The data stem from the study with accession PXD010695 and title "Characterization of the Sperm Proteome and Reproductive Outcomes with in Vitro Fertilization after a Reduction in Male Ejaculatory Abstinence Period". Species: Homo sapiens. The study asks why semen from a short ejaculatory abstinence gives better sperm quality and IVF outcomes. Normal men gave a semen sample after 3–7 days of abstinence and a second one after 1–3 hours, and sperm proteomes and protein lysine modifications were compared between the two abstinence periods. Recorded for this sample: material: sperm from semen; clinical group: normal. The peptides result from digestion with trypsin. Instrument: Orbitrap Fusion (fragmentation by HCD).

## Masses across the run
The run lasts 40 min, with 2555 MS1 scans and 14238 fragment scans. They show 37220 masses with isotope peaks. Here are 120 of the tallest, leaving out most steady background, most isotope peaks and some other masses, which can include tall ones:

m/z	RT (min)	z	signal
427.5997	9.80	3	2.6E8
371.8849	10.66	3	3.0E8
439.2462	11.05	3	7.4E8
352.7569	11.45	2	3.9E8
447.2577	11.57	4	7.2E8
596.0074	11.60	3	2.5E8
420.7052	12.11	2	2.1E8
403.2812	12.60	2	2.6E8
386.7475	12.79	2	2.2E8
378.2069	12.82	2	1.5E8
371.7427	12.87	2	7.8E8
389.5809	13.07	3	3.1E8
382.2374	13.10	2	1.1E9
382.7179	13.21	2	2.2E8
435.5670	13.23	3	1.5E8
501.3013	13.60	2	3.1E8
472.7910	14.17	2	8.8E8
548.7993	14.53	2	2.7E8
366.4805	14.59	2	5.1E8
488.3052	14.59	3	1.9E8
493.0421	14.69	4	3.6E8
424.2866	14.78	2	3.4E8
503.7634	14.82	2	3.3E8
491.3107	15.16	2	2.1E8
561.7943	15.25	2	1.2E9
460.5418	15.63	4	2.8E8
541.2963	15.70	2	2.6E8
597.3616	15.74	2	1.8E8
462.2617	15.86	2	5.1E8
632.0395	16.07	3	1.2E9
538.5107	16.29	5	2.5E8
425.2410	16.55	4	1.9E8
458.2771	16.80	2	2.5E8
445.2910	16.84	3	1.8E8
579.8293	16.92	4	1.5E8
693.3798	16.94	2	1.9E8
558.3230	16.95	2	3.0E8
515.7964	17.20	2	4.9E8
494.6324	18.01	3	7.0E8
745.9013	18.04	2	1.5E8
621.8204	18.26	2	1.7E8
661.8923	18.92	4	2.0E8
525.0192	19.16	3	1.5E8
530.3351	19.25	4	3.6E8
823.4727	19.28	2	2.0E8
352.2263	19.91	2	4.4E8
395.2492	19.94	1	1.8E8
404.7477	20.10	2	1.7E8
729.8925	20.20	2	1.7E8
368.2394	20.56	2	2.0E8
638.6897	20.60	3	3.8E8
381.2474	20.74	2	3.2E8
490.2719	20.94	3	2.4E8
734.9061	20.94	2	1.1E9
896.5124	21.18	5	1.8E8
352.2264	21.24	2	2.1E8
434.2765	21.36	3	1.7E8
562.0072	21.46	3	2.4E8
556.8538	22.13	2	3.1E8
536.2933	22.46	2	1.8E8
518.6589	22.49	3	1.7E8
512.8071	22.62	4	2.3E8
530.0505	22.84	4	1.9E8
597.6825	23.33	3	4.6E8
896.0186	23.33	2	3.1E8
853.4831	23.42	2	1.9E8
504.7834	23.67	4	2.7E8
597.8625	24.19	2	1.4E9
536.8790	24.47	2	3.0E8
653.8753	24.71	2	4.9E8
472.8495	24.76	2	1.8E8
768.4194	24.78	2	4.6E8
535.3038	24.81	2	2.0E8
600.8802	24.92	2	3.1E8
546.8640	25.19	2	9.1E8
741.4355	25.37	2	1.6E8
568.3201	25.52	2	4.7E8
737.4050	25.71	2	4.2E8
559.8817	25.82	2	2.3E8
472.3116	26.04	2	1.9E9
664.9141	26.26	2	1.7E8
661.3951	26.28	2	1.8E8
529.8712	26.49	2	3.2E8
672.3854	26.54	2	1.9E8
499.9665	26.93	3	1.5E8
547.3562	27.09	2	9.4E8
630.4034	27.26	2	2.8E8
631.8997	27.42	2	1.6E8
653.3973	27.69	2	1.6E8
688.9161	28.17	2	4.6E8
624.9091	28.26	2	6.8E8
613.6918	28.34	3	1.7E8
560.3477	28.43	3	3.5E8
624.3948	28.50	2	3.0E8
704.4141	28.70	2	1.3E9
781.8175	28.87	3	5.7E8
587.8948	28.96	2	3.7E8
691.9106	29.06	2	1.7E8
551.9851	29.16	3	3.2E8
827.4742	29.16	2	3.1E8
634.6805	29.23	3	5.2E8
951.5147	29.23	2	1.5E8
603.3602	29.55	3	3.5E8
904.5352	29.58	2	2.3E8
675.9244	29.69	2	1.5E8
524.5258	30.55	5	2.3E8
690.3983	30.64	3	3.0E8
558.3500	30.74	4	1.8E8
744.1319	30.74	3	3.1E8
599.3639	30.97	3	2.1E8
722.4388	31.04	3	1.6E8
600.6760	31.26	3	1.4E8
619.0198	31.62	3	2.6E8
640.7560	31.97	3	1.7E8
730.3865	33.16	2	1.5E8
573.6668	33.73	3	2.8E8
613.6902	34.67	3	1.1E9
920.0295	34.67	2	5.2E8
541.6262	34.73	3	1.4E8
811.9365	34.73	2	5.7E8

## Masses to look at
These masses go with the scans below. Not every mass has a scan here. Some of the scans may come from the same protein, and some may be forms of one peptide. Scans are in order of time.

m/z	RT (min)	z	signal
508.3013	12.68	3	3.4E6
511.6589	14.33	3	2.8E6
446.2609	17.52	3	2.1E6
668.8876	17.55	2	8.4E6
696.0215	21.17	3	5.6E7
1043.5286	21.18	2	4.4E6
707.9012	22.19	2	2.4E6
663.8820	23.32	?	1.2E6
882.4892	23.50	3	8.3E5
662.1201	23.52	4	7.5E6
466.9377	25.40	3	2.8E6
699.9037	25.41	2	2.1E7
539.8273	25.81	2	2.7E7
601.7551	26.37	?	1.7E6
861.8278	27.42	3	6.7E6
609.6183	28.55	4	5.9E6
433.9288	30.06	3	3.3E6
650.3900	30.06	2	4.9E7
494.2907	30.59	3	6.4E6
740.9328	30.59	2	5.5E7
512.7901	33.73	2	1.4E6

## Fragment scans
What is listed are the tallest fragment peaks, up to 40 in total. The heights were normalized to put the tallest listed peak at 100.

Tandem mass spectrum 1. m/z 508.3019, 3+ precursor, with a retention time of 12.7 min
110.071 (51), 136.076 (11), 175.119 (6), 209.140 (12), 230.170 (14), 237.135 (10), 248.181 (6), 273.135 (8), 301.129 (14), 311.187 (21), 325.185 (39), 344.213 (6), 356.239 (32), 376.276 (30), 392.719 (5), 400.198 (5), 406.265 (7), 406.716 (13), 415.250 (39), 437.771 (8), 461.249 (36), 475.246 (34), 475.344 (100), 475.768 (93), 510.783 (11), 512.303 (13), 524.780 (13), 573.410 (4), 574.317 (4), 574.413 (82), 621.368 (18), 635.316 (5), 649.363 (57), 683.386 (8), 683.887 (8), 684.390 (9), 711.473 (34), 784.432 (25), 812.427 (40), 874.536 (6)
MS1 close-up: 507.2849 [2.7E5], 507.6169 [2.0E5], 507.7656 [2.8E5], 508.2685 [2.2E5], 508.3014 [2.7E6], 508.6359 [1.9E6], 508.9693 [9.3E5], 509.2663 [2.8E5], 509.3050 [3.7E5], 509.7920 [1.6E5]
Ions assigned: y1 (376.276), y2 (475.344), y3 (574.413), y4 (711.473), y4 2+ (356.239), y5 (874.536), y5 2+ (437.771), b1 (344.213), b2 (415.250), b3 (512.303), b4 (649.363), b4 2+ (325.185), b5 (812.427), b5 2+ (406.716), b6 2+ (475.246), b7 2+ (524.780), b8 2+ (574.317), a4 (621.368), a5 (784.432), internal HV-CO (209.140), internal HV (237.135), internal HY-CO (273.135), internal HY (301.129), internal YHV (400.198), imm. H (110.071), imm. Y (136.076), whole tag (230.170)
Call: [TMT6plex]-NAPHYHVVK[TMT6plex] [high, 99%]
Protein: Isoform 2 of Armadillo repeat-containing protein 12 (ARMC12, Q5T9G4-2) (or a close relative)

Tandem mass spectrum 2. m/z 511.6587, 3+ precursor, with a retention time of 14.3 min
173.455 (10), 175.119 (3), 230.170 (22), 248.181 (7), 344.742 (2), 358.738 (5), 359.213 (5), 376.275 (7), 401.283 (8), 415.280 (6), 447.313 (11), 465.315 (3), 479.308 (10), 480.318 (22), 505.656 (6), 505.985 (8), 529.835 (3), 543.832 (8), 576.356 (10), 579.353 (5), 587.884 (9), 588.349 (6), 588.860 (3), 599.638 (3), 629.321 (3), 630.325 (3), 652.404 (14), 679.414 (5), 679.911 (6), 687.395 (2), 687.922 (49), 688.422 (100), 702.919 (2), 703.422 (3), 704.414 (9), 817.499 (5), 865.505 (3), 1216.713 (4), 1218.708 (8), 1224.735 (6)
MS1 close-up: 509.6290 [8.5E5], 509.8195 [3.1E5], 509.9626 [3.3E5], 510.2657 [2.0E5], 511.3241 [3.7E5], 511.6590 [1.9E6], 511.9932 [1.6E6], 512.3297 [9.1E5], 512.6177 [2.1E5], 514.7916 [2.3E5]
Ions assigned: y1 (376.275), y2 (447.313), y3 (576.356), y4 (704.414), y5 (817.499), y6 2+ (587.884), b1 (359.213), b2 2+ (358.738), b3 2+ (415.280), b4 2+ (479.308), b5 2+ (543.832), b6 2+ (579.353), y4-NH3 (687.395), prec-H2O 3+ (505.656), prec-NH3 3+ (505.985), whole tag (230.170)
Call: [TMT6plex]-EK[TMT6plex]IQEAK[TMT6plex] [high, 98%]
Protein: Nicotinamide phosphoribosyltransferase (NAMPT, P43490)

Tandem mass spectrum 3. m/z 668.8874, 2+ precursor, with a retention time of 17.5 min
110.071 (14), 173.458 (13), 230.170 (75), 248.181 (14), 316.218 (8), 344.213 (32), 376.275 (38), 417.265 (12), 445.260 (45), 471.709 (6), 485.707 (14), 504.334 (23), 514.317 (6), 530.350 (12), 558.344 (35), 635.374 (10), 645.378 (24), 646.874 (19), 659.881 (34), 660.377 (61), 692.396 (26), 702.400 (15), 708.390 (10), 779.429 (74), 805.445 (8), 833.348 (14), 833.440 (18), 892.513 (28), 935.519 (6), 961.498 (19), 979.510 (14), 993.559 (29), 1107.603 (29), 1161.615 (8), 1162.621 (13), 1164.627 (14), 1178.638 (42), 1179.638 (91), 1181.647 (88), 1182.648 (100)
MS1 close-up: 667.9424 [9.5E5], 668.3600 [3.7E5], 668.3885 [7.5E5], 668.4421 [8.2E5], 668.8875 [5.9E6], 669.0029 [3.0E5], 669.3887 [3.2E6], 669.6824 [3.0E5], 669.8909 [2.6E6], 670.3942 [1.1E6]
Ions assigned: y1 (376.275), y2 (504.334), y3 (635.374), y4 (692.396), y5 (779.429), y6 (892.513), y7 (993.559), b1 (344.213), b2 (445.260), b3 (558.344), b4 (645.378), b5 (702.400), b6 (833.440), b7 (961.498), a1 (316.218), a2 (417.265), a3 (530.350), a6 (805.445), prec-H2O 2+ (659.881), prec-NH3 2+ (660.377), whole tag (230.170)
Call: [TMT6plex]-NTISGMQK[TMT6plex] [high, 99%]
Protein: RIB43A-like with coiled-coils protein 2 (RIBC2, Q9H4K1)

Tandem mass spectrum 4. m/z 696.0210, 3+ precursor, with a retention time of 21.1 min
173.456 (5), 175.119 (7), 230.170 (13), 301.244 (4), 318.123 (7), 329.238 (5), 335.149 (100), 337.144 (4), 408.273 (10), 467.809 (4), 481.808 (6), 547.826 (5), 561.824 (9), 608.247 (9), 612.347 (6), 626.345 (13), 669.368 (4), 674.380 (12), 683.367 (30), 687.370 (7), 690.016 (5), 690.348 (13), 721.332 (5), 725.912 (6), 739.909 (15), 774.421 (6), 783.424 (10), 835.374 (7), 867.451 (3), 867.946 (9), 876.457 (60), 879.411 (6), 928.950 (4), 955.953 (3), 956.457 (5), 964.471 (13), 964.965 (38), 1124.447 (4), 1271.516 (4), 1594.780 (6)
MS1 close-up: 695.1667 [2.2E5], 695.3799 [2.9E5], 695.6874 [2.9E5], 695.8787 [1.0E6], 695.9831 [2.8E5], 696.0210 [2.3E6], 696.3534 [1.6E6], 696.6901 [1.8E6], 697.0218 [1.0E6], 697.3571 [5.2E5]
Ions assigned: y1 (175.119), y2 (335.149), y5 (608.247), y6 (721.332), y7 (835.374), y9 (1124.447), y10 (1271.516), y12 2+ (879.411), b1 (329.238), b3 2+ (408.273), b4 2+ (481.808), b5 2+ (561.824), b6 2+ (626.345), b7 2+ (683.367), b8 2+ (739.909), b9 2+ (783.424), b11 2+ (876.457), y2-NH3 (318.123), b9-H2O 2+ (774.421), b11-H2O 2+ (867.451), b11-NH3 2+ (867.946), a1 (301.244), prec-H2O 3+ (690.016), prec-NH3 3+ (690.348), whole tag (230.170)
Call: [TMT6plex]-VK[TMT6plex]EFC[Carbamidomethyl]ENLSADC[Carbamidomethyl]R [high, 99%]
Protein: Serine/threonine-protein phosphatase 2A 65 kDa regulatory subunit A alpha isoform (PPP2R1A, P30153)

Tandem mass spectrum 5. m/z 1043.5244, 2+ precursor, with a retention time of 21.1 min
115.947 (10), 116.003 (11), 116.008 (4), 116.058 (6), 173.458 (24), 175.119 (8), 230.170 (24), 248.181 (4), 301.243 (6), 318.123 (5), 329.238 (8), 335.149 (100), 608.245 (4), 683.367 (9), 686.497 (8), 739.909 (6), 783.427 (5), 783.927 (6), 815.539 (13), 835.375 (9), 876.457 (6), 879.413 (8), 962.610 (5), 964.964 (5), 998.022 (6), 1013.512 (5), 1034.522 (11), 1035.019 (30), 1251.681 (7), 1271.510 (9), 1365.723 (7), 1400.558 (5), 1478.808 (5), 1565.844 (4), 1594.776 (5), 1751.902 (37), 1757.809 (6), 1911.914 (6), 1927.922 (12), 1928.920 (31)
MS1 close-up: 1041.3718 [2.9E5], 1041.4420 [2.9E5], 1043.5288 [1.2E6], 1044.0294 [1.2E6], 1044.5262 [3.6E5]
The same neutral mass as scan 4, in a different charge state and at about the same time. Recurring here: scan 4's b9 2+, b11 2+, y1, y2, y5, y7, y10 and y12 2+.
Ions assigned: y1 (175.119), y2 (335.149), y5 (608.245), y7 (835.375), y10 (1271.510), y11 (1400.558), y12 (1757.809), y12 2+ (879.413), b1 (329.238), b2 (686.497), b3 (815.539), b4 (962.610), b6 (1251.681), b7 (1365.723), b7 2+ (683.367), b8 (1478.808), b8 2+ (739.909), b9 (1565.844), b9 2+ (783.427), b11 (1751.902), b11 2+ (876.457), y2-NH3 (318.123), a1 (301.243), prec-H2O 2+ (1034.522), prec-NH3 2+ (1035.019), whole tag (230.170), b9 2+ iso1 (783.927)
Call: [TMT6plex]-VK[TMT6plex]EFC[Carbamidomethyl]ENLSADC[Carbamidomethyl]R [high, 99%]
Protein: Serine/threonine-protein phosphatase 2A 65 kDa regulatory subunit A alpha isoform (PPP2R1A, P30153)

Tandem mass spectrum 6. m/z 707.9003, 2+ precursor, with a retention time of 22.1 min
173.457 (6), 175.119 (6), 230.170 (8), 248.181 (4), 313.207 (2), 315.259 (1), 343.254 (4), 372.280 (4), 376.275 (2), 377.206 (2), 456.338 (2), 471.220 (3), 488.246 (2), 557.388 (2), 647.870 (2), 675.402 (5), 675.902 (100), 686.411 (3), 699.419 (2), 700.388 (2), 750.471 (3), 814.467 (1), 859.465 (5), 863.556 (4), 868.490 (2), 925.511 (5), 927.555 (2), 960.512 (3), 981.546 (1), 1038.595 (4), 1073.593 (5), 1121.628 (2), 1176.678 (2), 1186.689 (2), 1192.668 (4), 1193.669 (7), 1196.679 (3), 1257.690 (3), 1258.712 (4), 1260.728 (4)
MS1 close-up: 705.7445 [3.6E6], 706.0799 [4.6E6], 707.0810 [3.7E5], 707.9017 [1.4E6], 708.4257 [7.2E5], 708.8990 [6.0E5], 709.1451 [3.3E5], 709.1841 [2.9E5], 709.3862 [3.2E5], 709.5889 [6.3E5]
Ions assigned: y1 (175.119), y4 (488.246), y8 (868.490), y9 (925.511), y10 (1038.595), b1 (377.206), b6 (814.467), b7 (927.555), y4-NH3 (471.220), b6-CH4SO (750.471), b7-CH4SO (863.556), b10-CH4SO (1176.678), prec-CH4SO 2+ (675.902), whole tag (230.170)
Call: [TMT6plex]-M[Oxidation]IGGPILPSER [fairly high, 90%]
Protein: Alpha-aminoadipic semialdehyde dehydrogenase (ALDH7A1, P49419)

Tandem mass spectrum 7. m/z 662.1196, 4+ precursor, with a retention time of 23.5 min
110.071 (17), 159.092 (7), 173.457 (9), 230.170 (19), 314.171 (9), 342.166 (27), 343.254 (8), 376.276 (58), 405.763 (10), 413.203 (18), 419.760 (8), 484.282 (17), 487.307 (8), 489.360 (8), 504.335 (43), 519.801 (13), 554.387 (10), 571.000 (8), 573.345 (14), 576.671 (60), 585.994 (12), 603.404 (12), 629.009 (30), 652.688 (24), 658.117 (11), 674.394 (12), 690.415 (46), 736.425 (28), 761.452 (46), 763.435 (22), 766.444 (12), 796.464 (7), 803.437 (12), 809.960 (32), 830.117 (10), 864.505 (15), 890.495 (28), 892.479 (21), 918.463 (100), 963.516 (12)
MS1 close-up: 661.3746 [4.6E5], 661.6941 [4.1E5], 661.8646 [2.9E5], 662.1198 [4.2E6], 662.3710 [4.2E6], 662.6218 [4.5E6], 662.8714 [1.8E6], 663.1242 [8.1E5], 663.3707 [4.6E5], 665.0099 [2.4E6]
Ions assigned: y1 (376.276), y2 (504.335), y3 (690.415), y4 (761.452), y5 (890.495), y8 2+ (766.444), y10 2+ (864.505), y10 3+ (576.671), b1 (343.254), b3 (573.345), b4 (674.394), b5 (803.437), b6 (918.463), b9 2+ (736.425), b10 2+ (809.960), b11 3+ (585.994), b12 3+ (629.009), b13 3+ (652.688), y2-NH3 (487.307), internal PVK[TMT6plex] (554.387), imm. H (110.071), imm. W (159.092), whole tag (230.170)
Call: [TMT6plex]-ITETEDPVK[TMT6plex]FHEAWQK[TMT6plex] [high, 99%]
Protein: CTP synthase 2 (CTPS2, Q9NRF8)

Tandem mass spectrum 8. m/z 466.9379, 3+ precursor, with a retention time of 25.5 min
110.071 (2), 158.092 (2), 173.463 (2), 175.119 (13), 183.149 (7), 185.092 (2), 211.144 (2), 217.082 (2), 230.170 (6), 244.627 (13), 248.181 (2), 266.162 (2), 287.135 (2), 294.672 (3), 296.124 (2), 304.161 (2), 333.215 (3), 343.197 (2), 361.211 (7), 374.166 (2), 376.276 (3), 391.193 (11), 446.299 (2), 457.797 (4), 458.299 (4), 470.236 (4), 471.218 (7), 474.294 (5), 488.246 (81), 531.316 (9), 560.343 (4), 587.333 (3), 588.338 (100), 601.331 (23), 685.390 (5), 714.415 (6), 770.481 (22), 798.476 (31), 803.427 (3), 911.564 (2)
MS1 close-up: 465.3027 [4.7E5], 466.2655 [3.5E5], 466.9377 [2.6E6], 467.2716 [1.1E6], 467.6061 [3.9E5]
Compared with scan 6, the neutral mass is about 15.99 Da lighter. The peaks in common include scan 6's y1 and y4. Shifted by that mass: scan 6's b1 to 361.211, b6 to 798.476, b7 to 911.564.
Ions assigned: y1 (175.119), y2 (304.161), y3 (391.193), y4 (488.246), y4 2+ (244.627), y5 (601.331), y6 (714.415), b1 (361.211), b2 (474.294), b3 (531.316), b4 (588.338), b5 (685.390), b6 (798.476), b7 (911.564), y1-NH3 (158.092), y2-NH3 (287.135), y3-NH3 (374.166), y4-H2O (470.236), y4-NH3 (471.218), a1 (333.215), a2 (446.299), a4 (560.343), a6 (770.481), internal PI-CO (183.149), internal PS (185.092), internal PI (211.144), internal SE (217.082), whole tag (230.170)
Call: [TMT6plex]-MIGGPILPSER [high, 99%]
Protein: Alpha-aminoadipic semialdehyde dehydrogenase (ALDH7A1, P49419)

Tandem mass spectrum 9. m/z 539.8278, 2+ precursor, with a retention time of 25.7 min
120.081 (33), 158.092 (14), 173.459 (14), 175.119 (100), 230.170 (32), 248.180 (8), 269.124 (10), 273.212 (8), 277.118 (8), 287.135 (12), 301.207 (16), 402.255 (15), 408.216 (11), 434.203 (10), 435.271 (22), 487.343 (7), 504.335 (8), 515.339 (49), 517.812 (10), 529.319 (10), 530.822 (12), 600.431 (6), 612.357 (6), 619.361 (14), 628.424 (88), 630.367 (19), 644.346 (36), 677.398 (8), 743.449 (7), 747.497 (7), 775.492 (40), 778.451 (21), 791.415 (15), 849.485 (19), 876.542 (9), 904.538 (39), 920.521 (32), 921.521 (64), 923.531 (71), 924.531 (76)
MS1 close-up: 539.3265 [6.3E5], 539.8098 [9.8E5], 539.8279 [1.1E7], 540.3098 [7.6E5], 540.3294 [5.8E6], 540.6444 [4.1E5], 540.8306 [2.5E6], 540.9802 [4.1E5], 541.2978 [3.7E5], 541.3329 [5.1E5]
Ions assigned: y1 (175.119), y5 (677.398), y6 (778.451), b1 (301.207), b2 (402.255), b3 (515.339), b4 (628.424), b5 (775.492), b6 (904.538), y1-NH3 (158.092), y2-NH3 (287.135), y3-NH3 (434.203), a1 (273.212), a3 (487.343), a4 (600.431), a5 (747.497), a6 (876.542), prec-H2O 2+ (530.822), internal FE (277.118), imm. F (120.081), whole tag (230.170)
Call: [TMT6plex]-ATLLFER [high, 99%]
Protein: RIB43A-like with coiled-coils protein 2 (RIBC2, Q9H4K1)
Probably mixed in: [TMT6plex]-AVEDFLR (2+), giving y3 (435.271), b3 (529.319), b4 (644.346), b5 (791.415)

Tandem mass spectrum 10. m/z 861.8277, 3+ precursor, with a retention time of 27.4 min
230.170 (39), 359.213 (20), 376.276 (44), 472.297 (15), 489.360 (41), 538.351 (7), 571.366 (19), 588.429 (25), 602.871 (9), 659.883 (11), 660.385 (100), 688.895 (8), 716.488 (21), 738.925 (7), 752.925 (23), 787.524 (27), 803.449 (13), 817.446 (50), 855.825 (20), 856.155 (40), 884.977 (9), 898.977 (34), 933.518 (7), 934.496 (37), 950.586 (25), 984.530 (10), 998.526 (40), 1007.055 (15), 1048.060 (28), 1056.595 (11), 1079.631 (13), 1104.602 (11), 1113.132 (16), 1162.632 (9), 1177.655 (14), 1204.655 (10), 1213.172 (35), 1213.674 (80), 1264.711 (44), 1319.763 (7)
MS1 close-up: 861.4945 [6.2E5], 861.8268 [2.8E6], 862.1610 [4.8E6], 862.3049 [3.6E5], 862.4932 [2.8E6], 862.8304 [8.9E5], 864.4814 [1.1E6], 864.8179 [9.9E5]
Ions assigned: y1 (376.276), y2 (489.360), y3 (588.429), y4 (716.488), y5 (787.524), y6 (950.586), y7 (1079.631), y9 (1264.711), y12 2+ (933.518), y13 2+ (1007.055), y14 2+ (1056.595), y15 2+ (1113.132), b1 (359.213), b2 (472.297), b3 (571.366), b5 2+ (538.351), b6 2+ (602.871), b7 (1319.763), b7 2+ (660.385), b8 2+ (688.895), b9 2+ (752.925), b10 2+ (817.446), b11 2+ (898.977), b12 2+ (934.496), b13 2+ (998.526), b14 2+ (1048.060), b15 2+ (1104.602), prec-H2O 3+ (855.825), prec-NH3 3+ (856.155), whole tag (230.170)
Call: [TMT6plex]-ELVFK[TMT6plex]EDGQEYAQVIK[TMT6plex] [high, 99%]
Protein: Eukaryotic translation initiation factor 1A, Y-chromosomal (EIF1AY, O14602) (or a close relative)

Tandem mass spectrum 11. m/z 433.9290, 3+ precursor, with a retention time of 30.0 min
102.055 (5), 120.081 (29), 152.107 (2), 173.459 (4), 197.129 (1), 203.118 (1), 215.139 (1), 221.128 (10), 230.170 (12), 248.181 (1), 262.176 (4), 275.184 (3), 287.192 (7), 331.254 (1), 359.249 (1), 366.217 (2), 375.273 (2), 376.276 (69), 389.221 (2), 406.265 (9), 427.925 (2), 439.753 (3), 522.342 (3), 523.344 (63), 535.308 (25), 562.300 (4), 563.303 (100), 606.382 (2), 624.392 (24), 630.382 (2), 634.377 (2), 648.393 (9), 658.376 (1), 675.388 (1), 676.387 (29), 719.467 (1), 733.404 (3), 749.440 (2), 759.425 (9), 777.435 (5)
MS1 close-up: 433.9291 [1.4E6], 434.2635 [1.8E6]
Ions assigned: y1 (376.276), y2 (523.344), y2 2+ (262.176), y3 (624.392), b1 (287.192), b3 (563.303), b4 (676.387), b5 (777.435), y1-NH3 (359.249), y3-H2O (606.382), y4-H2O (719.467), b4-H2O (658.376), b5-H2O (759.425), a2 (406.265), a3 (535.308), a4 (648.393), a5 (749.440), prec-H2O 3+ (427.925), internal LT-H2O (197.129), internal LT (215.139), imm. E (102.055), imm. F (120.081), whole tag (230.170)
Call: [TMT6plex]-GFELTFK[TMT6plex] [high, 99%]
Protein: Dolichyl-diphosphooligosaccharide--protein glycosyltransferase 48 kDa subunit (DDOST, P39656)

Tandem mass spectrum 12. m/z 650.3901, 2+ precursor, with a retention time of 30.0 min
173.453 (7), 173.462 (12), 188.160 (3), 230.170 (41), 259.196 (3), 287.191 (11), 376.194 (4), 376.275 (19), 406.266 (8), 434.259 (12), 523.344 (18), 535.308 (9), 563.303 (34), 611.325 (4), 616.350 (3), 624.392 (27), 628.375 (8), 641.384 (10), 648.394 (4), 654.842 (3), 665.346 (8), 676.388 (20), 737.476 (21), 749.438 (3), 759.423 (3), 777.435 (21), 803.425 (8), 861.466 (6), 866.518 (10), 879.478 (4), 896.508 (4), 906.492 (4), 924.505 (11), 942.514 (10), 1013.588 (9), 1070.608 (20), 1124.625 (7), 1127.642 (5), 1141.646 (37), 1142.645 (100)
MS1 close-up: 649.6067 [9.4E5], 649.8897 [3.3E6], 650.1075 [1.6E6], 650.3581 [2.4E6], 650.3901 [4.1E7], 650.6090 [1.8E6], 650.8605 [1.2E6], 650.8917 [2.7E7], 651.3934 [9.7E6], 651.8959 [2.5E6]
Same neutral mass as scan 11, in a different charge state and at about the same time. The peaks in common include scan 11's b1, b3, b4, b5, y1, y2 and y3.
Ions assigned: y1 (376.275), y2 (523.344), y3 (624.392), y4 (737.476), y5 (866.518), y6 (1013.588), b1 (287.191), b2 (434.259), b3 (563.303), b4 (676.388), b5 (777.435), b6 (924.505), b5-H2O (759.423), b6-H2O (906.492), a1 (259.196), a2 (406.266), a3 (535.308), a4 (648.394), a5 (749.438), a6 (896.508), prec-H2O 2+ (641.384), whole tag (230.170)
Call: [TMT6plex]-GFELTFK[TMT6plex] [high, 99%]
Protein: Dolichyl-diphosphooligosaccharide--protein glycosyltransferase 48 kDa subunit (DDOST, P39656)

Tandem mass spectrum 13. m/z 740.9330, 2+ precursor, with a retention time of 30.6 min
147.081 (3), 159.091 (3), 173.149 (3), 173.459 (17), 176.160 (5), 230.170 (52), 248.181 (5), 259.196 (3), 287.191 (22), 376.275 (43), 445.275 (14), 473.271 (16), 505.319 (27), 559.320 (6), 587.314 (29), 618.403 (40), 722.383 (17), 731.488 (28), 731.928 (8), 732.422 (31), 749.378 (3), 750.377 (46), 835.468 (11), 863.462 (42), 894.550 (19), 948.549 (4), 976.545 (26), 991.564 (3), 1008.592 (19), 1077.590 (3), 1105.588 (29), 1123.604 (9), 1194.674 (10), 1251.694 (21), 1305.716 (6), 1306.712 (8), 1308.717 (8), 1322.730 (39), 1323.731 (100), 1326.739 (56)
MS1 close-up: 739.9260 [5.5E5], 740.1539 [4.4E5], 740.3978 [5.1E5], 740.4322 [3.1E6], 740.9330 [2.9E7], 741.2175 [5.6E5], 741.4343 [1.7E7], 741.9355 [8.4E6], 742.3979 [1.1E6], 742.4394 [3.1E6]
Ions assigned: y1 (376.275), y2 (505.319), y3 (618.403), y4 (731.488), y5 (894.550), y6 (1008.592), y7 (1194.674), b1 (287.191), b2 (473.271), b3 (587.314), b4 (750.377), b5 (863.462), b6 (976.545), b7 (1105.588), y6-NH3 (991.564), a1 (259.196), a2 (445.275), a3 (559.320), a4 (722.383), a5 (835.468), a6 (948.549), a7 (1077.590), prec-H2O 2+ (731.928), prec-NH3 2+ (732.422), imm. W (159.091), whole tag (230.170)
Call: [TMT6plex]-GWNYILEK[TMT6plex] [high, 99%]
Protein: Nicotinamide phosphoribosyltransferase (NAMPT, P43490)

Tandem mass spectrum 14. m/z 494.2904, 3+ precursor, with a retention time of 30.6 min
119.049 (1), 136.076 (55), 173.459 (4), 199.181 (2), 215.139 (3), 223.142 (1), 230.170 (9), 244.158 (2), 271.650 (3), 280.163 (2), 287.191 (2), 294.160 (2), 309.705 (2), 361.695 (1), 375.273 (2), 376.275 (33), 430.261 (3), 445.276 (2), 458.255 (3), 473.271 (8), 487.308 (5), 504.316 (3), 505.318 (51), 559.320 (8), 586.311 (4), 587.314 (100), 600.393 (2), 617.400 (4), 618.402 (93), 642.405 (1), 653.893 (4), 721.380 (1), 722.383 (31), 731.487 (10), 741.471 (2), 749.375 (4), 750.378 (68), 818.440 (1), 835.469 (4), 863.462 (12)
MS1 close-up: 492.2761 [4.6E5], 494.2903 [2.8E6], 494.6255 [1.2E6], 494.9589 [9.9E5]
The same neutral mass as scan 13, at another charge and at about the same time. Recurring here: that scan's b2, b3, b4, b5, y1, y2, y3 and y4.
Ions assigned: y1 (376.275), y2 (505.318), y3 (618.402), y3 2+ (309.705), y4 (731.487), b1 (287.191), b2 (473.271), b3 (587.314), b4 (750.378), b5 (863.462), y2-H2O (487.308), y2-H2O 2+ (244.158), y3-H2O (600.393), a2 (445.276), a3 (559.320), a4 (722.383), a5 (835.469), imm. Y (136.076), whole tag (230.170)
Call: [TMT6plex]-GWNYILEK[TMT6plex] [high, 99%]
Protein: Nicotinamide phosphoribosyltransferase (NAMPT, P43490)

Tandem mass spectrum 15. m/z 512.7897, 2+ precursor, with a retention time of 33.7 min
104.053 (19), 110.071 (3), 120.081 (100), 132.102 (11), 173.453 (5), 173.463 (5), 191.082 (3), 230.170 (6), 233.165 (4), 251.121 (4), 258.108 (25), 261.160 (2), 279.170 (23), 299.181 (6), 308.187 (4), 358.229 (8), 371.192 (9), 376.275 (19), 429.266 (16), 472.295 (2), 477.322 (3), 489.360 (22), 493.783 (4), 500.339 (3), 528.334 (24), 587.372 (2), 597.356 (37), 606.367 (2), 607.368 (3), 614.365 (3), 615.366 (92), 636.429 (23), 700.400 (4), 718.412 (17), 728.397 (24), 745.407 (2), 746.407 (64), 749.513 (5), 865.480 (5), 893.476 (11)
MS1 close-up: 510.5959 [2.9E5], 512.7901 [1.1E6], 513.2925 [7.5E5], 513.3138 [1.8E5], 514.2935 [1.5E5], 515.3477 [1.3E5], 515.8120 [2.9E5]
Ions assigned: y1 (132.102), y2 (279.170), b1 (358.229), b2 (429.266), b3 (528.334), b4 (615.366), b5 (746.407), b6 (893.476), y2-H2O (261.160), b4-H2O (597.356), b5-H2O (728.397), a3 (500.339), a4 (587.372), a5 (718.412), a6 (865.480), imm. M (104.053), imm. F (120.081), whole tag (230.170)
Call: [TMT6plex]-QAVSMFL [high, 99%]
Protein: Alpha-aminoadipic semialdehyde dehydrogenase (ALDH7A1, P49419)

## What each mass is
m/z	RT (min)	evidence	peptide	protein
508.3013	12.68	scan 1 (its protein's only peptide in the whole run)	[TMT6plex]-NAPHYHVVK[TMT6plex]	ARMC12 (or a close relative) (rests on one peptide)
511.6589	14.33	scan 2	[TMT6plex]-EK[TMT6plex]IQEAK[TMT6plex]	NAMPT
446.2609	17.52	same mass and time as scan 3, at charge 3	[TMT6plex]-NTISGMQK[TMT6plex]	RIBC2
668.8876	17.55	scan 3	[TMT6plex]-NTISGMQK[TMT6plex]	RIBC2
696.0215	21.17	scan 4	[TMT6plex]-VK[TMT6plex]EFC[Carbamidomethyl]ENLSADC[Carbamidomethyl]R	PPP2R1A
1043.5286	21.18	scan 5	[TMT6plex]-VK[TMT6plex]EFC[Carbamidomethyl]ENLSADC[Carbamidomethyl]R	PPP2R1A
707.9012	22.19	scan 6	[TMT6plex]-M[Oxidation]IGGPILPSER	ALDH7A1
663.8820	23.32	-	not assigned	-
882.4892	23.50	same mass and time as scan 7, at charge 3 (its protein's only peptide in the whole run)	[TMT6plex]-ITETEDPVK[TMT6plex]FHEAWQK[TMT6plex]	CTPS2 (rests on one peptide)
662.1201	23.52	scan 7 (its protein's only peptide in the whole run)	[TMT6plex]-ITETEDPVK[TMT6plex]FHEAWQK[TMT6plex]	CTPS2 (rests on one peptide)
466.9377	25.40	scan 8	[TMT6plex]-MIGGPILPSER	ALDH7A1
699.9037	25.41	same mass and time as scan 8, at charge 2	[TMT6plex]-MIGGPILPSER	ALDH7A1
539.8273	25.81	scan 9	[TMT6plex]-ATLLFER	RIBC2
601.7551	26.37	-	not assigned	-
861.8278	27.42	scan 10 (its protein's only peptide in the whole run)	[TMT6plex]-ELVFK[TMT6plex]EDGQEYAQVIK[TMT6plex]	EIF1AY (or a close relative) (rests on one peptide)
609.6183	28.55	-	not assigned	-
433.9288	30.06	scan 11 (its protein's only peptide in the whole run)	[TMT6plex]-GFELTFK[TMT6plex]	DDOST (rests on one peptide)
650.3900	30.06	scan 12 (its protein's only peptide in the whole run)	[TMT6plex]-GFELTFK[TMT6plex]	DDOST (rests on one peptide)
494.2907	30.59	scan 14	[TMT6plex]-GWNYILEK[TMT6plex]	NAMPT
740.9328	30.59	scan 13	[TMT6plex]-GWNYILEK[TMT6plex]	NAMPT
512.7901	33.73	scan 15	[TMT6plex]-QAVSMFL	ALDH7A1

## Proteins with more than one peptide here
- Scans 2, 13 and 14: 2 peptides of Nicotinamide phosphoribosyltransferase (NAMPT, P43490). These scans cover residues 78-84 and 100-107 of its 491 residues.
- Scans 3 and 9: 2 peptides of RIB43A-like with coiled-coils protein 2 (RIBC2, Q9H4K1). These scans cover residues 138-145 and 324-330 of its 382 residues.
- Scans 6, 8 and 15: 2 peptides of Alpha-aminoadipic semialdehyde dehydrogenase (ALDH7A1, P49419). These scans cover residues 163-173 and 376-382 of its 539 residues.